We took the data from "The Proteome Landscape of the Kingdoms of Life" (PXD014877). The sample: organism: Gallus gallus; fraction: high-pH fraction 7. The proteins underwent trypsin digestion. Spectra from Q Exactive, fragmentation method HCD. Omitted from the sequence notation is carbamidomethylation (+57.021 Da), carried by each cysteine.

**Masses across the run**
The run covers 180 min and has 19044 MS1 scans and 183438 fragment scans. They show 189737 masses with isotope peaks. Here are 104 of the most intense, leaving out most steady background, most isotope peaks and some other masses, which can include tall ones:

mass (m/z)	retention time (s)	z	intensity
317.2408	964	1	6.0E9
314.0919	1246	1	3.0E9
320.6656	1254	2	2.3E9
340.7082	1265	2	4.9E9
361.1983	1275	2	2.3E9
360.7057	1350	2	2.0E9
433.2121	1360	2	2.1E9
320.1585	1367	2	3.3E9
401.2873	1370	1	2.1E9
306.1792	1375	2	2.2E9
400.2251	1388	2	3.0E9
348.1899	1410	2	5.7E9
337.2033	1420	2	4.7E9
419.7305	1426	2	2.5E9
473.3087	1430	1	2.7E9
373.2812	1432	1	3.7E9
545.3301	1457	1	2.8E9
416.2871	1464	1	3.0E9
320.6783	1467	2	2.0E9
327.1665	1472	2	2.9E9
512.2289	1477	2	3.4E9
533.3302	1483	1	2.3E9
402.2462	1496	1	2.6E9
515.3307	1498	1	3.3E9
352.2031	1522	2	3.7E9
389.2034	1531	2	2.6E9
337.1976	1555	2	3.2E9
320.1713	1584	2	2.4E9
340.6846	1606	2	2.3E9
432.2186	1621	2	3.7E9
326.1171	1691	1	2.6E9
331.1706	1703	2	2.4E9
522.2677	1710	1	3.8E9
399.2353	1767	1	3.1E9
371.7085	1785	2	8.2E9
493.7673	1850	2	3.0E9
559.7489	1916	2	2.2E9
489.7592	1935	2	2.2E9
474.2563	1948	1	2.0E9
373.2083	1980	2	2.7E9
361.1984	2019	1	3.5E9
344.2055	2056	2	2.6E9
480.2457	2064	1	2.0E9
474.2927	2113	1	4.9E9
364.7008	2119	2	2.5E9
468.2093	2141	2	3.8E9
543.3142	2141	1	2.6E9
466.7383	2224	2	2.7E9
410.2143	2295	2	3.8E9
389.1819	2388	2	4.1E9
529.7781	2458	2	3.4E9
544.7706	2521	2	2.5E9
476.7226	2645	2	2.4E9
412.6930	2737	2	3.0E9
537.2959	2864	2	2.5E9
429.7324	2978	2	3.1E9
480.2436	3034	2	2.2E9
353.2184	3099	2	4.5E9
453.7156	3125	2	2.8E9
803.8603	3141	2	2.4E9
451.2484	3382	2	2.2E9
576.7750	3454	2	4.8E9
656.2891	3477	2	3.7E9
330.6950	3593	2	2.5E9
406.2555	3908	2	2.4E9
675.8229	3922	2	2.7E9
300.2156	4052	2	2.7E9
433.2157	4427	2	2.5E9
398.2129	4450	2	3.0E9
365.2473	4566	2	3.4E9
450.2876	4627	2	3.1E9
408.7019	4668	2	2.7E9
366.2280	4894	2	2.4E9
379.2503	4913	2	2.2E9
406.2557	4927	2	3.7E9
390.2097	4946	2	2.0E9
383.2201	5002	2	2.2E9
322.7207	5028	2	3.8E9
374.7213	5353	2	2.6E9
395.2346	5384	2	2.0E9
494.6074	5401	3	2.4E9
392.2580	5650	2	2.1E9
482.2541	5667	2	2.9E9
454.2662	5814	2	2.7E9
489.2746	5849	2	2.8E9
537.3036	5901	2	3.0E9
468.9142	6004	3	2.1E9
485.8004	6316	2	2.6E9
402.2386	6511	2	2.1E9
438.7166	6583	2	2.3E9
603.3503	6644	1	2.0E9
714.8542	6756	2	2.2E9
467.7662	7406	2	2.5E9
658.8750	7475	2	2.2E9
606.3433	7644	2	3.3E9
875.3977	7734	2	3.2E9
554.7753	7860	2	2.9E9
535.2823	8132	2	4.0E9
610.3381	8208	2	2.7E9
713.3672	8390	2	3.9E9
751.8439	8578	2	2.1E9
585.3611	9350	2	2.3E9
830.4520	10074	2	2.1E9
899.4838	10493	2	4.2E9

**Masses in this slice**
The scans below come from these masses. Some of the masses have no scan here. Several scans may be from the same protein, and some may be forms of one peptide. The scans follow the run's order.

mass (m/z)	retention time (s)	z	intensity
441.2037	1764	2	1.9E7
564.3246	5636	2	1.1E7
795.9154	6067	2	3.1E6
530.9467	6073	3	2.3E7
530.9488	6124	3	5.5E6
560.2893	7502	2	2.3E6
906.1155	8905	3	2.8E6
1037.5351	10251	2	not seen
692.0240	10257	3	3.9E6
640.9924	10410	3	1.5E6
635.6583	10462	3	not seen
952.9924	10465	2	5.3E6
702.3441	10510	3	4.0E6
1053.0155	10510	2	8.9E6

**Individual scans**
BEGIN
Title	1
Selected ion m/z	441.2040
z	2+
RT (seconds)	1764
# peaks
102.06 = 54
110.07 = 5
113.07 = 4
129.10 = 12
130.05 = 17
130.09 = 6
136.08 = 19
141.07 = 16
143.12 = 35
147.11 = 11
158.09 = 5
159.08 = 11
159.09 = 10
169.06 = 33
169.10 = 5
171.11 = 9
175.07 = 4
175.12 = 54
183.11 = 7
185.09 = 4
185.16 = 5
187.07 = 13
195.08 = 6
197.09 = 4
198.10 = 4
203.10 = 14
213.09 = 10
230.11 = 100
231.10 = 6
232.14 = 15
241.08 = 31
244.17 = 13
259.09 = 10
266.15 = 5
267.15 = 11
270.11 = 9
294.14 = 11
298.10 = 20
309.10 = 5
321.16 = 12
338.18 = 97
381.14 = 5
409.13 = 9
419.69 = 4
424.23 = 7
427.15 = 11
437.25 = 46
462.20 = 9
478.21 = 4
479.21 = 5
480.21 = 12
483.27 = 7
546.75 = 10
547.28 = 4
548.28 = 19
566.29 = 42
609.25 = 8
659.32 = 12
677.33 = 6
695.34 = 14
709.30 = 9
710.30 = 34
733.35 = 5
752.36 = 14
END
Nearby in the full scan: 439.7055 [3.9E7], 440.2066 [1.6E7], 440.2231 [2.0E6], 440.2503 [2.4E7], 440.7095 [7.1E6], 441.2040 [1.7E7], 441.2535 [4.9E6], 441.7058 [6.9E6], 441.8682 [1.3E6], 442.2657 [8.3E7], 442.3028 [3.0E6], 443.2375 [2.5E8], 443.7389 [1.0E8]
Peak assignments: y1 +R (175.12); y2 +Y (338.18); y3 +V (437.25); y4 +E (566.29); y5 +E (695.34); y6 +G (752.36); b2 +EG (187.07); y1-NH3 (158.09); y2-NH3 (321.16); y4-H2O (548.28); y5-H2O (677.33); b2-H2O (169.06); b3-H2O (298.10); b4-H2O (427.15); a1 (102.06); a2 (159.08); int. EE-CO (231.10); int. EE-H2O (241.08); int. EE (259.09); imm(Y) (136.08)
First choice: EGEEVYR [confident]

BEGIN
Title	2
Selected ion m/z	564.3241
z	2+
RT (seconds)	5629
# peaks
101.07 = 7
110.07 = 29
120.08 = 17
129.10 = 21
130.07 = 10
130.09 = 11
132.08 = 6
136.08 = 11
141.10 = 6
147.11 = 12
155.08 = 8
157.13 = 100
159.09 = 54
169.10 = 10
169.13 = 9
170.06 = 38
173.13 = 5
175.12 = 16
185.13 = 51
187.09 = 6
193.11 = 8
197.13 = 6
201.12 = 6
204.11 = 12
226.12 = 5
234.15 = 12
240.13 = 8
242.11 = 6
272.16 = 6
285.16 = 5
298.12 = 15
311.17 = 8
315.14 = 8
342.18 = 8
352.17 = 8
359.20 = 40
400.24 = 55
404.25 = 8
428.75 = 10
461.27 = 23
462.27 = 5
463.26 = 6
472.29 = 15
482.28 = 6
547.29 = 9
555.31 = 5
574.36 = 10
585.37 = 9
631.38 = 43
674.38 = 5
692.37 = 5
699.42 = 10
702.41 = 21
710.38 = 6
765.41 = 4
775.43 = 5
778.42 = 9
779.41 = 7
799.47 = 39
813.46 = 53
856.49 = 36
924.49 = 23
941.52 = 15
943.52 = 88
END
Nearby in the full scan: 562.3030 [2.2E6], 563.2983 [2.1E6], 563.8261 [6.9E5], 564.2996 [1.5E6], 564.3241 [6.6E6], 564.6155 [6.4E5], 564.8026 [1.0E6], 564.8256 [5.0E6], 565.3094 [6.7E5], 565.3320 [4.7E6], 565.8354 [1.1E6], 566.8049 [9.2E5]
Peak assignments: y1 +K (147.11); y2 +S (234.15); y4 +GL (404.25); y5 +G (461.27); y6 +L (574.36); y7 +G (631.38); y8 +A (702.41); y9 +P (799.47); y9 2+ (400.24); y10 +G (856.49); y10 2+ (428.75); y11 +S (943.52); b2 +AL (185.13); b3 +S (272.16); y1-H2O (129.10); y1-NH3 (130.09); y11-H2O 2+ (463.26); b4-H2O (311.17); a2 (157.13); int. PA-CO (141.10); int. GP (155.08); int. PA (169.10); int. LS-CO (173.13); int. LS (201.12); int. GPA (226.12); int. SGP (242.11); int. GLGG (285.16)
First choice: ALSGPAGLGGLSK [confident]

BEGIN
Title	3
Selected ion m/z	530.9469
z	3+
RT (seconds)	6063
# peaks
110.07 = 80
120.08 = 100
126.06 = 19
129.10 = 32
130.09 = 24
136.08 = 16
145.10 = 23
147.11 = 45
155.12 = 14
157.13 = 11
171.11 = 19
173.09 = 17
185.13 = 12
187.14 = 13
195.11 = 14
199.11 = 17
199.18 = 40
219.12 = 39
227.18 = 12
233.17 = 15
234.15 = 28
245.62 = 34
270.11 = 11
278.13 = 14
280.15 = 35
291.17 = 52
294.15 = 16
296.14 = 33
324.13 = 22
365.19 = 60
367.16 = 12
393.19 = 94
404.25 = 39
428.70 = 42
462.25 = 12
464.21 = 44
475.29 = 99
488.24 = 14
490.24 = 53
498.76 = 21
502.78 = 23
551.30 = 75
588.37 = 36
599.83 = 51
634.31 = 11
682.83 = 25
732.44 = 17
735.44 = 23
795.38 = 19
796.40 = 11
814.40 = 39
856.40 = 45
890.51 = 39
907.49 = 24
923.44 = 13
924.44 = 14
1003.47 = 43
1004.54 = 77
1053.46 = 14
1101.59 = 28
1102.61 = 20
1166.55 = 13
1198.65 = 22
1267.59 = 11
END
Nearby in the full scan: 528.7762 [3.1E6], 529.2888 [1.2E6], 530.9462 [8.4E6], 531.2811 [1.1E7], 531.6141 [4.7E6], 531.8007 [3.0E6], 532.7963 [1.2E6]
Peak assignments: y1 +K (147.11); y2 +S (234.15); y3 +G (291.17); y4 +L (404.25); y5 +A (475.29); y6 +I (588.37); y7 +F (735.44); y9 +GD (907.49); y10 +P (1004.54); y11 +P (1101.59); y11 2+ (551.30); y12 +P (1198.65); y12 2+ (599.83); b4 (393.19); b5 +P (490.24); b5 2+ (245.62); b6 2+ +P (294.15); b9 +PGD (856.40); b9 2+ (428.70); b10 +F (1003.47); y1-H2O (129.10); y1-NH3 (130.09); a4 (365.19); a5 (462.25); int. IA-CO (157.13); int. LG (171.11); int. IA (185.13); int. PP (195.11); int. PGD (270.11); int. SAH-H2O (278.13); int. SAH (296.14); int. PPGD (367.16); int. PPPGD (464.21); imm(H) (110.07); imm(F) (120.08)
First choice: PSAHPPPGDFIALGSK [confident]

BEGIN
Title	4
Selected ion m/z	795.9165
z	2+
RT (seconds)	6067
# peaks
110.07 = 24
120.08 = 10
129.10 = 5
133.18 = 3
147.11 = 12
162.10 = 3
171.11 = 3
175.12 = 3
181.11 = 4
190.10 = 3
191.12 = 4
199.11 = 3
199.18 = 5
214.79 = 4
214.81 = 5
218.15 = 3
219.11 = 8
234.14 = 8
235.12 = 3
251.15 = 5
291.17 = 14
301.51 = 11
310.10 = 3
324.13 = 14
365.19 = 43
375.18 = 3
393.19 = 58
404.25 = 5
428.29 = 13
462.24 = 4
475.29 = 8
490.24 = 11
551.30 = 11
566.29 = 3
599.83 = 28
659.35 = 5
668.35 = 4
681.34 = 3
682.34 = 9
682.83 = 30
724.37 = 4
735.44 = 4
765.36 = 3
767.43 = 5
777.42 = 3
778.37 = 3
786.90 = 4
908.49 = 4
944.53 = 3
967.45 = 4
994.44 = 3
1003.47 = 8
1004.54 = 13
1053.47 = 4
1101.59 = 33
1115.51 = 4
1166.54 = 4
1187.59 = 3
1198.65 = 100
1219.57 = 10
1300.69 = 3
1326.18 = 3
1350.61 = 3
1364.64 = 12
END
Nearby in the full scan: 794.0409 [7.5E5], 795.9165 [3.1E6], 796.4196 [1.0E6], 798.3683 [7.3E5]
The same neutral mass as scan 3, at another charge and at about the same time. Shared peaks include scan 3's y4, y5, y7, y10, y11, y11 2+, y12 and y12 2+.
Peak assignments: y1 +K (147.11); y2 +S (234.14); y3 +G (291.17); y4 +L (404.25); y5 +A (475.29); y7 +FI (735.44); y10 +PGD (1004.54); y11 +P (1101.59); y11 2+ (551.30); y12 +P (1198.65); y12 2+ (599.83); y13 2+ +H (668.35); b4 (393.19); b5 +P (490.24); b10 (1003.47); b12 +IA (1187.59); y1-H2O (129.10); y13-H2O 2+ (659.35); b4-H2O (375.18); a4 (365.19); a5 (462.24); p-H2O 2+ (786.90); int. LG (171.11); int. HP (235.12); imm(H) (110.07); imm(F) (120.08)
First choice: PSAHPPPGDFIALGSK [confident]

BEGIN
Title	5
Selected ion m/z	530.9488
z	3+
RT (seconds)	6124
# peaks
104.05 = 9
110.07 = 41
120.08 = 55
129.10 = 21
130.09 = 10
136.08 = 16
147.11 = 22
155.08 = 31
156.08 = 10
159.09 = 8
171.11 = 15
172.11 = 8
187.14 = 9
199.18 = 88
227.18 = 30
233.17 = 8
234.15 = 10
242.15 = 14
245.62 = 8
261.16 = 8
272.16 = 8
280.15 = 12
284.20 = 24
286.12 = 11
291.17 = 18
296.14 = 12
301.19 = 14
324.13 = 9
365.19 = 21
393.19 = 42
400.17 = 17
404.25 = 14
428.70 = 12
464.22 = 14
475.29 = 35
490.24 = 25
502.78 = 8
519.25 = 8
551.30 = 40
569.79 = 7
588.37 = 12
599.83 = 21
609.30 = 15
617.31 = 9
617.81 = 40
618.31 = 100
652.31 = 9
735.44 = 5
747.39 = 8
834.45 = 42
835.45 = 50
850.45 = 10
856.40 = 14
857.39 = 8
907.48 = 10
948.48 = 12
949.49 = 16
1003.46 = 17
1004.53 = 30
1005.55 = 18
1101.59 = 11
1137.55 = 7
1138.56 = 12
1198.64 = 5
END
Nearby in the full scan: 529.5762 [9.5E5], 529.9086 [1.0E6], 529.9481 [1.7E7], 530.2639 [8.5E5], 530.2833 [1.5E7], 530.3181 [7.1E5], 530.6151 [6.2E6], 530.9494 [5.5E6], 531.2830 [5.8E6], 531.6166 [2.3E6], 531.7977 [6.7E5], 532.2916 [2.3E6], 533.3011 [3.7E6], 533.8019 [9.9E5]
Same precursor as scan 3. Shared peaks include that scan's y6, y7, y9, y10, y11, y11 2+, y12 and y12 2+.
Peak assignments: y1 +K (147.11); y2 +S (234.15); y3 +G (291.17); y4 +L (404.25); y5 +A (475.29); y6 +I (588.37); y7 +F (735.44); y9 +GD (907.48); y10 +P (1004.53); y10 2+ (502.78); y11 +P (1101.59); y11 2+ (551.30); y12 +P (1198.64); y12 2+ (599.83); y15 2+ +SAH (747.39); b4 (393.19); b5 +P (490.24); b5 2+ (245.62); b9 (856.40); b9 2+ (428.70); b10 +F (1003.46); y1-H2O (129.10); y1-NH3 (130.09); a4 (365.19); int. ALG (242.15); int. SAH (296.14); int. PPPGD (464.22); imm(H) (110.07); imm(F) (120.08)
First choice: PSAHPPPGDFIALGSK [confident]

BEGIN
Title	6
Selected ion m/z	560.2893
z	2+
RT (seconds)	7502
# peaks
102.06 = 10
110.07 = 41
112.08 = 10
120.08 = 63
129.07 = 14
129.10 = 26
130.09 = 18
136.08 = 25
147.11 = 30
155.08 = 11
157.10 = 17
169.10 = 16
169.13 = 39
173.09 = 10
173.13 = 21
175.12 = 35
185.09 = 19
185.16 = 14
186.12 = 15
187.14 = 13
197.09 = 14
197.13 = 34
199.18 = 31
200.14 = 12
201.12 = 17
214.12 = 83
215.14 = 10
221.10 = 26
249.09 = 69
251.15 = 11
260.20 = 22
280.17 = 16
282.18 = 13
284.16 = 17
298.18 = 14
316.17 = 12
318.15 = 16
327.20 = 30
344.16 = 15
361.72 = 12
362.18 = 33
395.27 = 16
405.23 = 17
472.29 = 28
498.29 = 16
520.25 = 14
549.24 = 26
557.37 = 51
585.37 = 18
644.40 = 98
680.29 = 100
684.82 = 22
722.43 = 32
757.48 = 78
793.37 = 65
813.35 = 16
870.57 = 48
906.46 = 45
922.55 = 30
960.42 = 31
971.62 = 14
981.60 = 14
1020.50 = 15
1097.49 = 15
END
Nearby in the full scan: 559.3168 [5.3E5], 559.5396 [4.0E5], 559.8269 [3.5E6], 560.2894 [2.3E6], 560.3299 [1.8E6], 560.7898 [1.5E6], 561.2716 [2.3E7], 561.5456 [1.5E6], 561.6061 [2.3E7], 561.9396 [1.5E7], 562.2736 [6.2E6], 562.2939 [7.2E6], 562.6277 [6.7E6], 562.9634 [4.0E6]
Peak assignments: y1 +R (175.12); y3 +VM (405.23); y4 +D (520.25); y5 +C (680.29); y6 +I (793.37); y7 +L (906.46); y8 +N (1020.50); b2 +VN (214.12); b3 +L (327.20); b2-NH3 (197.09); a2 (186.12)
First choice: VNLICDVMR [probable]

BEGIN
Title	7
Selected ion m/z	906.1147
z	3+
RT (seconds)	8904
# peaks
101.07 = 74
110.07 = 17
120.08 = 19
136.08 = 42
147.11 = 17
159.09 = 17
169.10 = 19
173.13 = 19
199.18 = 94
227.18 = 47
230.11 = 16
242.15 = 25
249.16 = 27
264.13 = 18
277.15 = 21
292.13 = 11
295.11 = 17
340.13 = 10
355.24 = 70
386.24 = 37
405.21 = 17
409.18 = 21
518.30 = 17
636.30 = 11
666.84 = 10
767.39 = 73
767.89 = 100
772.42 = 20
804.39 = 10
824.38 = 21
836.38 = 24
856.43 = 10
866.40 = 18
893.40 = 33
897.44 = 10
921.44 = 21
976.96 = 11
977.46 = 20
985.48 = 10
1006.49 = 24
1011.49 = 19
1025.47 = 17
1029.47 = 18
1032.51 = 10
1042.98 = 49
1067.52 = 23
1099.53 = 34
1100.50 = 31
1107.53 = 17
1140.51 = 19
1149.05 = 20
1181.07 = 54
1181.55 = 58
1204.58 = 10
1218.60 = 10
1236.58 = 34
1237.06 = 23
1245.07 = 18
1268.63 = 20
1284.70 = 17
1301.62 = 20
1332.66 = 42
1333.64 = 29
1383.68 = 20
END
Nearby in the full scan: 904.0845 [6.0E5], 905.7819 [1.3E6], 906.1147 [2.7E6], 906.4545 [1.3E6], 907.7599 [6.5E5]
Peak assignments: y1 +K (147.11); y3 +M[Oxidation]D (409.18); y5 +NI (636.30); y7 +EQ (893.40); y8 +L (1006.49); y9 +T (1107.53); y11 +PQ (1332.66); y11 2+ (666.84); y14 2+ +SHD (836.38); y16 2+ +AV (921.44); y17 2+ +Q (985.48); y18 2+ +D (1042.98); y19 2+ +L (1099.53); y20 2+ +Y (1181.07); y21 2+ +Q (1245.07); y22 2+ +L (1301.62); b2 +LL (227.18); b3 +Q (355.24); b4 +Y (518.30); b12 (1383.68); y14-CH4SO 2+ (804.39); y17-NH3 2+ (976.96); y19-CH4SO 2+ (1067.52); y20-CH4SO 2+ (1149.05); y21-NH3 2+ (1236.58); b21-H2O 2+ (1218.60); a2 (199.18); int. QT (230.11); int. LQ (242.15); int. YL-CO (249.16); int. QY-CO (264.13); int. YL (277.15); int. QY (292.13); int. SHD (340.13); int. LQY (405.21); imm(Q) (101.07); imm(H) (110.07); imm(Y) (136.08); y17-NH3 2+ iso1 (977.46)
First choice: LLQYLDQAVSHDPQTLEQNIM[Oxidation]DK picked at isotope +1 [confident]

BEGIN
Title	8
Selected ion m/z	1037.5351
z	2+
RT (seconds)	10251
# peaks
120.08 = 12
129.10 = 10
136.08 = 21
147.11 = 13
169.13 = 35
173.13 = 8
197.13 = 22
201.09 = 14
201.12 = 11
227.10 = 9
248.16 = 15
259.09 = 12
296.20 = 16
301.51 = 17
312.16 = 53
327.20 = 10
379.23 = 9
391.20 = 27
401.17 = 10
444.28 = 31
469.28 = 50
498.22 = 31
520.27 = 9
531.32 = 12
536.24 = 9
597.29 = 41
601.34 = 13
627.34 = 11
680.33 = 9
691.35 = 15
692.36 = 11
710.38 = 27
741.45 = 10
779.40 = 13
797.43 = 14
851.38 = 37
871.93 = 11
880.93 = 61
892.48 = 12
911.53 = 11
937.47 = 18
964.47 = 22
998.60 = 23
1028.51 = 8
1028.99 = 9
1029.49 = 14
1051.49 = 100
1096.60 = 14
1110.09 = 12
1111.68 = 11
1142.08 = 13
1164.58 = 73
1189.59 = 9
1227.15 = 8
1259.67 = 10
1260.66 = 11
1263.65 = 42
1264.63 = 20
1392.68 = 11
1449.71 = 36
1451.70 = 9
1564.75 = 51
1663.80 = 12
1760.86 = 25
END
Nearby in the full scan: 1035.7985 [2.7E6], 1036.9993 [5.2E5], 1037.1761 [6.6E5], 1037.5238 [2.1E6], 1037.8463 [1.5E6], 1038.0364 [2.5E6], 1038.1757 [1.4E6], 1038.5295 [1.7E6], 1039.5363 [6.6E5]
Peak assignments: y1 +K (147.11); y2 +T (248.16); y4 +PV (444.28); y5 +S (531.32); y6 +C (691.35); y7 +C (851.38); y8 +L (964.47); y9 +S (1051.49); y10 +I (1164.58); y11 +V (1263.65); y12 +E (1392.68); y13 +G (1449.71); y14 +D (1564.75); y15 +V (1663.80); y16 +P (1760.86); y16 2+ (880.93); y17 2+ +L (937.47); b2 +LS (201.12); y1-H2O (129.10); y16-H2O 2+ (871.93); b3-H2O (296.20); b9-H2O (892.48); a2 (173.13); int. PV-CO (169.13); int. PV (197.13); int. PVD (312.16); int. VDGE (401.17); int. PVDGE (498.22); int. PVDGEV (597.29)
First choice: LSLPVDGEVISLCCSPVTK [confident]

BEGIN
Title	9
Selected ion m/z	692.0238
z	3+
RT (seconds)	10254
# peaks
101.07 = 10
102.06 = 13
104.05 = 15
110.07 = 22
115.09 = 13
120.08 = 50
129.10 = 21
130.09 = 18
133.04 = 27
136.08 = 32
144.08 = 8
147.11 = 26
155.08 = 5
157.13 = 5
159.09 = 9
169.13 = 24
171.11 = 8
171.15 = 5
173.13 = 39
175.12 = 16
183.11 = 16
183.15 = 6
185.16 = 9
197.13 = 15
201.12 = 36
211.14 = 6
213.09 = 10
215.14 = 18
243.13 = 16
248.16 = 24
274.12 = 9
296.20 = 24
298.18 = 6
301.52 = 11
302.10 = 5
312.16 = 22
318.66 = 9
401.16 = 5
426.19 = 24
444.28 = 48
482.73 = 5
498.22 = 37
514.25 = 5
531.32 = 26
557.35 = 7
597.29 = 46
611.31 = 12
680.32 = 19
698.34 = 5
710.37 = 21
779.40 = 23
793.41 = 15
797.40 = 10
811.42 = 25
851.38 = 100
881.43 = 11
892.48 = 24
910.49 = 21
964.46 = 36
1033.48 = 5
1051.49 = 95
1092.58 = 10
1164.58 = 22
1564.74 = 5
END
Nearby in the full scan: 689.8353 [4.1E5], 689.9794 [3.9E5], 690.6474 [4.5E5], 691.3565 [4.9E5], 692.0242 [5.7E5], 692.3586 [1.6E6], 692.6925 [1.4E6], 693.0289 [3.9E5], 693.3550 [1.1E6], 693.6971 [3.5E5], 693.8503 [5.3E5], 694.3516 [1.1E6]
The same neutral mass as scan 8, in a different charge state and at about the same time. Shared peaks include that scan's y2, y4, y5, y7, y8, y9, y10 and y14.
Peak assignments: y1 +K (147.11); y2 +T (248.16); y4 +PV (444.28); y5 +S (531.32); y7 +CC (851.38); y7 2+ (426.19); y8 +L (964.46); y8 2+ (482.73); y9 +S (1051.49); y10 +I (1164.58); y14 (1564.74); b2 +LS (201.12); b8 (811.42); b9 +V (910.49); y1-H2O (129.10); y1-NH3 (130.09); y9-H2O (1033.48); b2-H2O (183.11); b3-H2O (296.20); b8-H2O (793.41); b9-H2O (892.48); a2 (173.13); int. PV-CO (169.13); int. LP-CO (183.15); int. PV (197.13); int. LP (211.14); int. LC (274.12); int. SLP (298.18); int. DGE (302.10); int. PVD (312.16); int. PVDGE (498.22); int. PVDGEV (597.29); imm(E) (102.06); imm(C(cam)) (133.04)
First choice: LSLPVDGEVISLCCSPVTK [confident]

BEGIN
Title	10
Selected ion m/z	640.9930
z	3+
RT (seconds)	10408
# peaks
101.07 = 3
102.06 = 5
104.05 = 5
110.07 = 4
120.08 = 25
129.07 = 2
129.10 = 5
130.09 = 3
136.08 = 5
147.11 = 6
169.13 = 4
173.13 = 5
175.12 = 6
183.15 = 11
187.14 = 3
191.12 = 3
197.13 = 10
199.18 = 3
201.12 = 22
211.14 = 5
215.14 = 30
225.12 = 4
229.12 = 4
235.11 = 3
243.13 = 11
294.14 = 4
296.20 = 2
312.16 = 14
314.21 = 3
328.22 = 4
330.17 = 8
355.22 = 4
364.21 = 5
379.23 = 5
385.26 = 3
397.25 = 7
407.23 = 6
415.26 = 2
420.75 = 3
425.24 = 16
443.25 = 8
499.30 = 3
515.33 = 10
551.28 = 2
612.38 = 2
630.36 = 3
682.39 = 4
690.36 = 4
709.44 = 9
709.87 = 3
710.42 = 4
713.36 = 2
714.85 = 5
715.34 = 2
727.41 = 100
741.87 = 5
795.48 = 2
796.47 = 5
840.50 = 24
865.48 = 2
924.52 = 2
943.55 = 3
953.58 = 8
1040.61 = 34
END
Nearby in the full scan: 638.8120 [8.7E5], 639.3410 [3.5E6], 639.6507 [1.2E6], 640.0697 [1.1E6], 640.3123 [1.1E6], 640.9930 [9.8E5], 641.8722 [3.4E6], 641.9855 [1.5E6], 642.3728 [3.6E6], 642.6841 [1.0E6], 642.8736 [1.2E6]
Peak assignments: y1 +K (147.11); y6 (682.39); y7 +L (795.48); y8 +E (924.52); y13 2+ (713.36); y14 2+ +G (741.87); b2 +DL (229.12); y1-H2O (129.10); y1-NH3 (130.09); y14-CH4SO 2+ (709.87); a2 (201.12); imm(E) (102.06); imm(M) (104.05); imm(H) (110.07)
First choice: DLPLGPADAM[Oxidation]ELADHLVK [probable]
Probable co-eluting peptide: EISLLPDNLLR (2+), giving y1 (175.12); b2 (243.13); b3 (330.17); b4 (443.25); y4 (515.33); y5 (630.36); y6 (727.41); y7 (840.50); y8 (953.58); y9 (1040.61)

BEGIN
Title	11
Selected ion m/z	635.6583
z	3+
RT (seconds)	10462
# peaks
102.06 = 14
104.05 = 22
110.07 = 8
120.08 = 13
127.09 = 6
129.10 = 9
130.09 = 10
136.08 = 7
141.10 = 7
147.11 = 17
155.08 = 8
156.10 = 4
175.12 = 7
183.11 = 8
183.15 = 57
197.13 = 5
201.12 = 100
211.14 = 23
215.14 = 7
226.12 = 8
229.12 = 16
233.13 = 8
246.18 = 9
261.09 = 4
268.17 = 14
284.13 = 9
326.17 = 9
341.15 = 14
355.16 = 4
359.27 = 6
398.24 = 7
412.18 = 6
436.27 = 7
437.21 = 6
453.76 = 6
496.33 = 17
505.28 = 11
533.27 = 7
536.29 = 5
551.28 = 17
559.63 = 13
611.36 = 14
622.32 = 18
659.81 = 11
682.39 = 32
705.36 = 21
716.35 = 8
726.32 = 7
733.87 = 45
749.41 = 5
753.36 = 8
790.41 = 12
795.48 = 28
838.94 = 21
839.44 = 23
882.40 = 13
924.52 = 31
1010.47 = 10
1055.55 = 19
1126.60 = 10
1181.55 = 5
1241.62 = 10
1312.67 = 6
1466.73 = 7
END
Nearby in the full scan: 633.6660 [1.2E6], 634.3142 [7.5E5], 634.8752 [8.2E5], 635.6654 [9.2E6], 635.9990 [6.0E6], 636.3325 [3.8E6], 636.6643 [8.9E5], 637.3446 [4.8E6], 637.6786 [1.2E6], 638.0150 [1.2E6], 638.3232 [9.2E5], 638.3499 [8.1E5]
Against scan 10, this peptide measures about 16.00 Da lighter. The peaks in common include scan 10's b2, y1, y6, y7 and y8. Shifted by that mass, divided by the ion's charge: that scan's y13 2+ to 705.36, y14 2+ to 733.87.
Peak assignments: y1 +K (147.11); y2 +V (246.18); y3 +L (359.27); y4 +H (496.33); y5 +D (611.36); y6 +A (682.39); y7 +L (795.48); y7 2+ (398.24); y8 +E (924.52); y9 +M (1055.55); y10 +A (1126.60); y11 +D (1241.62); y12 +A (1312.67); y13 2+ +P (705.36); y14 +G (1466.73); y14 2+ (733.87); y15 2+ +L (790.41); y16 2+ +P (838.94); y16 3+ (559.63); b2 +DL (229.12); b3 +P (326.17); y1-H2O (129.10); y1-NH3 (130.09); y8-H2O 2+ (453.76); a2 (201.12); int. GP-CO (127.09); int. GP (155.08); int. LP-CO (183.15); int. LP (211.14); int. GPA (226.12); int. ME (261.09); int. PLG (268.17); int. PAD (284.13); int. GPAD (341.15); int. PADA (355.16); int. LADH (437.21); int. PLGPAD (551.28); imm(E) (102.06); imm(M) (104.05); imm(H) (110.07); y16 2+ iso1 (839.44)
First choice: DLPLGPADAMELADHLVK [probable]

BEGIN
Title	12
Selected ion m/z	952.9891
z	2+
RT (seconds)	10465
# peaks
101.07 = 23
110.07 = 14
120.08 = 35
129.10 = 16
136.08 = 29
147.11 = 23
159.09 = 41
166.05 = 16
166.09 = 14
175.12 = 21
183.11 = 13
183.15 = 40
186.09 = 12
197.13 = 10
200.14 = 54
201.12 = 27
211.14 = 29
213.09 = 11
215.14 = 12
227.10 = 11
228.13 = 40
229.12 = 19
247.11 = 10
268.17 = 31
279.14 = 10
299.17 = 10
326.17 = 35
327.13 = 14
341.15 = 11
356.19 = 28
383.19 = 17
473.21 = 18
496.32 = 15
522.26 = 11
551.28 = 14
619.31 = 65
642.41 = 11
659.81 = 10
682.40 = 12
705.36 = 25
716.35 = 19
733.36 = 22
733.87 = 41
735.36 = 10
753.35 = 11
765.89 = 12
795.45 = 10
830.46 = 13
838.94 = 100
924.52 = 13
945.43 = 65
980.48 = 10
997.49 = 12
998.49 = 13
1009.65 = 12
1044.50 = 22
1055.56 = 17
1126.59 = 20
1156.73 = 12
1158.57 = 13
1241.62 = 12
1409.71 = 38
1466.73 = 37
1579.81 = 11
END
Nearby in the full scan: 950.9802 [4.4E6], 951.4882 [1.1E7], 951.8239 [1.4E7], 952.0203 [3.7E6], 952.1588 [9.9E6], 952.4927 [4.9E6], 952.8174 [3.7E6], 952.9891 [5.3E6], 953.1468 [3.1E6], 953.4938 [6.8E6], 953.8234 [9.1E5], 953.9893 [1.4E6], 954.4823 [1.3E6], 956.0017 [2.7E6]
The same neutral mass as scan 11, in a different charge state and at about the same time. The peaks in common include scan 11's y8, y9, y10, y11, y13 2+, y14, y14 2+ and y16 2+.
Peak assignments: y1 +K (147.11); y4 +HLV (496.32); y8 (924.52); y9 +M (1055.56); y10 +A (1126.59); y11 +D (1241.62); y13 +PA (1409.71); y13 2+ (705.36); y14 +G (1466.73); y14 2+ (733.87); y15 +L (1579.81); y16 2+ +P (838.94); b2 +DL (229.12); b3 +P (326.17); y1-H2O (129.10); a2 (201.12); int. PLG (268.17); int. GPAD (341.15); int. PLGPAD (551.28); imm(H) (110.07)
First choice: DLPLGPADAMELADHLVK [confident]
Probable co-eluting peptide: NIQVDEANLLTWQGLIVPDNPPYDK (3+), giving b2 (228.13); b3 (356.19); y4 (522.26); y5 (619.31); y6 (733.36); y8 (945.43); b9 (997.49); y9 (1044.50)

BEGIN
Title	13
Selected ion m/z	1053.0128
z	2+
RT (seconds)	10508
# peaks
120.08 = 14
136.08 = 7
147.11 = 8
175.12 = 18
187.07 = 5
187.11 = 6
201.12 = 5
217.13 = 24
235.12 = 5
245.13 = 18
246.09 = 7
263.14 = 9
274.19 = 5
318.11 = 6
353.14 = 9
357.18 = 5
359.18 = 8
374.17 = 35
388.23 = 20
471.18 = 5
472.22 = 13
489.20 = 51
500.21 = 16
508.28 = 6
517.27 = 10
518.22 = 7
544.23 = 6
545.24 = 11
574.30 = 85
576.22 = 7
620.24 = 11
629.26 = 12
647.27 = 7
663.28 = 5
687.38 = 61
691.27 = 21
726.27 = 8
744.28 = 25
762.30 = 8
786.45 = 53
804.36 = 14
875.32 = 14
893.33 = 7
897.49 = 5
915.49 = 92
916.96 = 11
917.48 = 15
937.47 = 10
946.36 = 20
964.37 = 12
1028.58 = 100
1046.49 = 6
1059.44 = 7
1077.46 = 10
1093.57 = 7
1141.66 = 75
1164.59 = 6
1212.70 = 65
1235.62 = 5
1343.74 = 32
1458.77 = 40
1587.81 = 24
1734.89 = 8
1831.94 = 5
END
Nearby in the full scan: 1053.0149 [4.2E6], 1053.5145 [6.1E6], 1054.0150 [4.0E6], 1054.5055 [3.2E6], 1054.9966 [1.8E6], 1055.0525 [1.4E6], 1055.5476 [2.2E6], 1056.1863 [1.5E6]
Peak assignments: y1 +R (175.12); y2 +V (274.19); y3 +N (388.23); y4 +E (517.27); y5 +G (574.30); y6 +L (687.38); y7 +V (786.45); y8 +E (915.49); y9 +L (1028.58); y10 +L (1141.66); y11 +A (1212.70); y12 +M (1343.74); y13 +D (1458.77); y14 +E (1587.81); y15 +F (1734.89); y16 +P (1831.94); b2 +EG (187.07); b6 (647.27); b7 +D (762.30); b8 +M (893.33); b9 +A (964.37); b10 +L (1077.46); y8-H2O (897.49); b4-H2O (353.14); b5-H2O (500.21); b6-H2O (629.26); b7-H2O (744.28); b8-H2O (875.32); b9-H2O (946.36); b10-H2O (1059.44); int. PF-CO (217.13); int. PF (245.13); int. DMA (318.11); int. PFE (374.17); int. PFED (489.20); int. PFEDM (620.24); int. PFEDMA (691.27); imm(F) (120.08)
First choice: EGSPFEDMALLEVLGENVR [confident]

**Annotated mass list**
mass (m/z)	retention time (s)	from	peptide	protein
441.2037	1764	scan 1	EGEEVYR	INTS1
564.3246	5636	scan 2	ALSGPAGLGGLSK	INTS1
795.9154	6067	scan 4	PSAHPPPGDFIALGSK	INTS1
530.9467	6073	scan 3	PSAHPPPGDFIALGSK	INTS1
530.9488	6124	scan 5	PSAHPPPGDFIALGSK	INTS1
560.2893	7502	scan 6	VNLICDVMR	IKBKAP
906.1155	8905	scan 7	LLQYLDQAVSHDPQTLEQNIM[Oxidation]DK picked at isotope +1	INTS1
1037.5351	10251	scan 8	LSLPVDGEVISLCCSPVTK	IKBKAP
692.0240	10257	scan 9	LSLPVDGEVISLCCSPVTK	IKBKAP
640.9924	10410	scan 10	DLPLGPADAM[Oxidation]ELADHLVK	INTS1
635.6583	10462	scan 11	DLPLGPADAMELADHLVK	INTS1
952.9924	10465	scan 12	DLPLGPADAMELADHLVK	INTS1
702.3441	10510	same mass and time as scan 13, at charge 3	EGSPFEDMALLEVLGENVR	IKBKAP
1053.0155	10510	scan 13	EGSPFEDMALLEVLGENVR	IKBKAP

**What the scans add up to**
- Scans 1, 2, 3, 4, 5, 7, 10, 11 and 12: 5 peptides of Integrator complex subunit 1 (INTS1, A0A8V0Z496). These scans cover residues 18-33, 64-76, 664-681, 1136-1142 and 1261-1283 of its 2187 residues.
- Scans 6, 8, 9 and 13: 3 peptides of Elongator complex protein 1 (IKBKAP, A0A8V0Y4F4). These scans cover residues 549-567, 817-825 and 1210-1228 of its 1334 residues.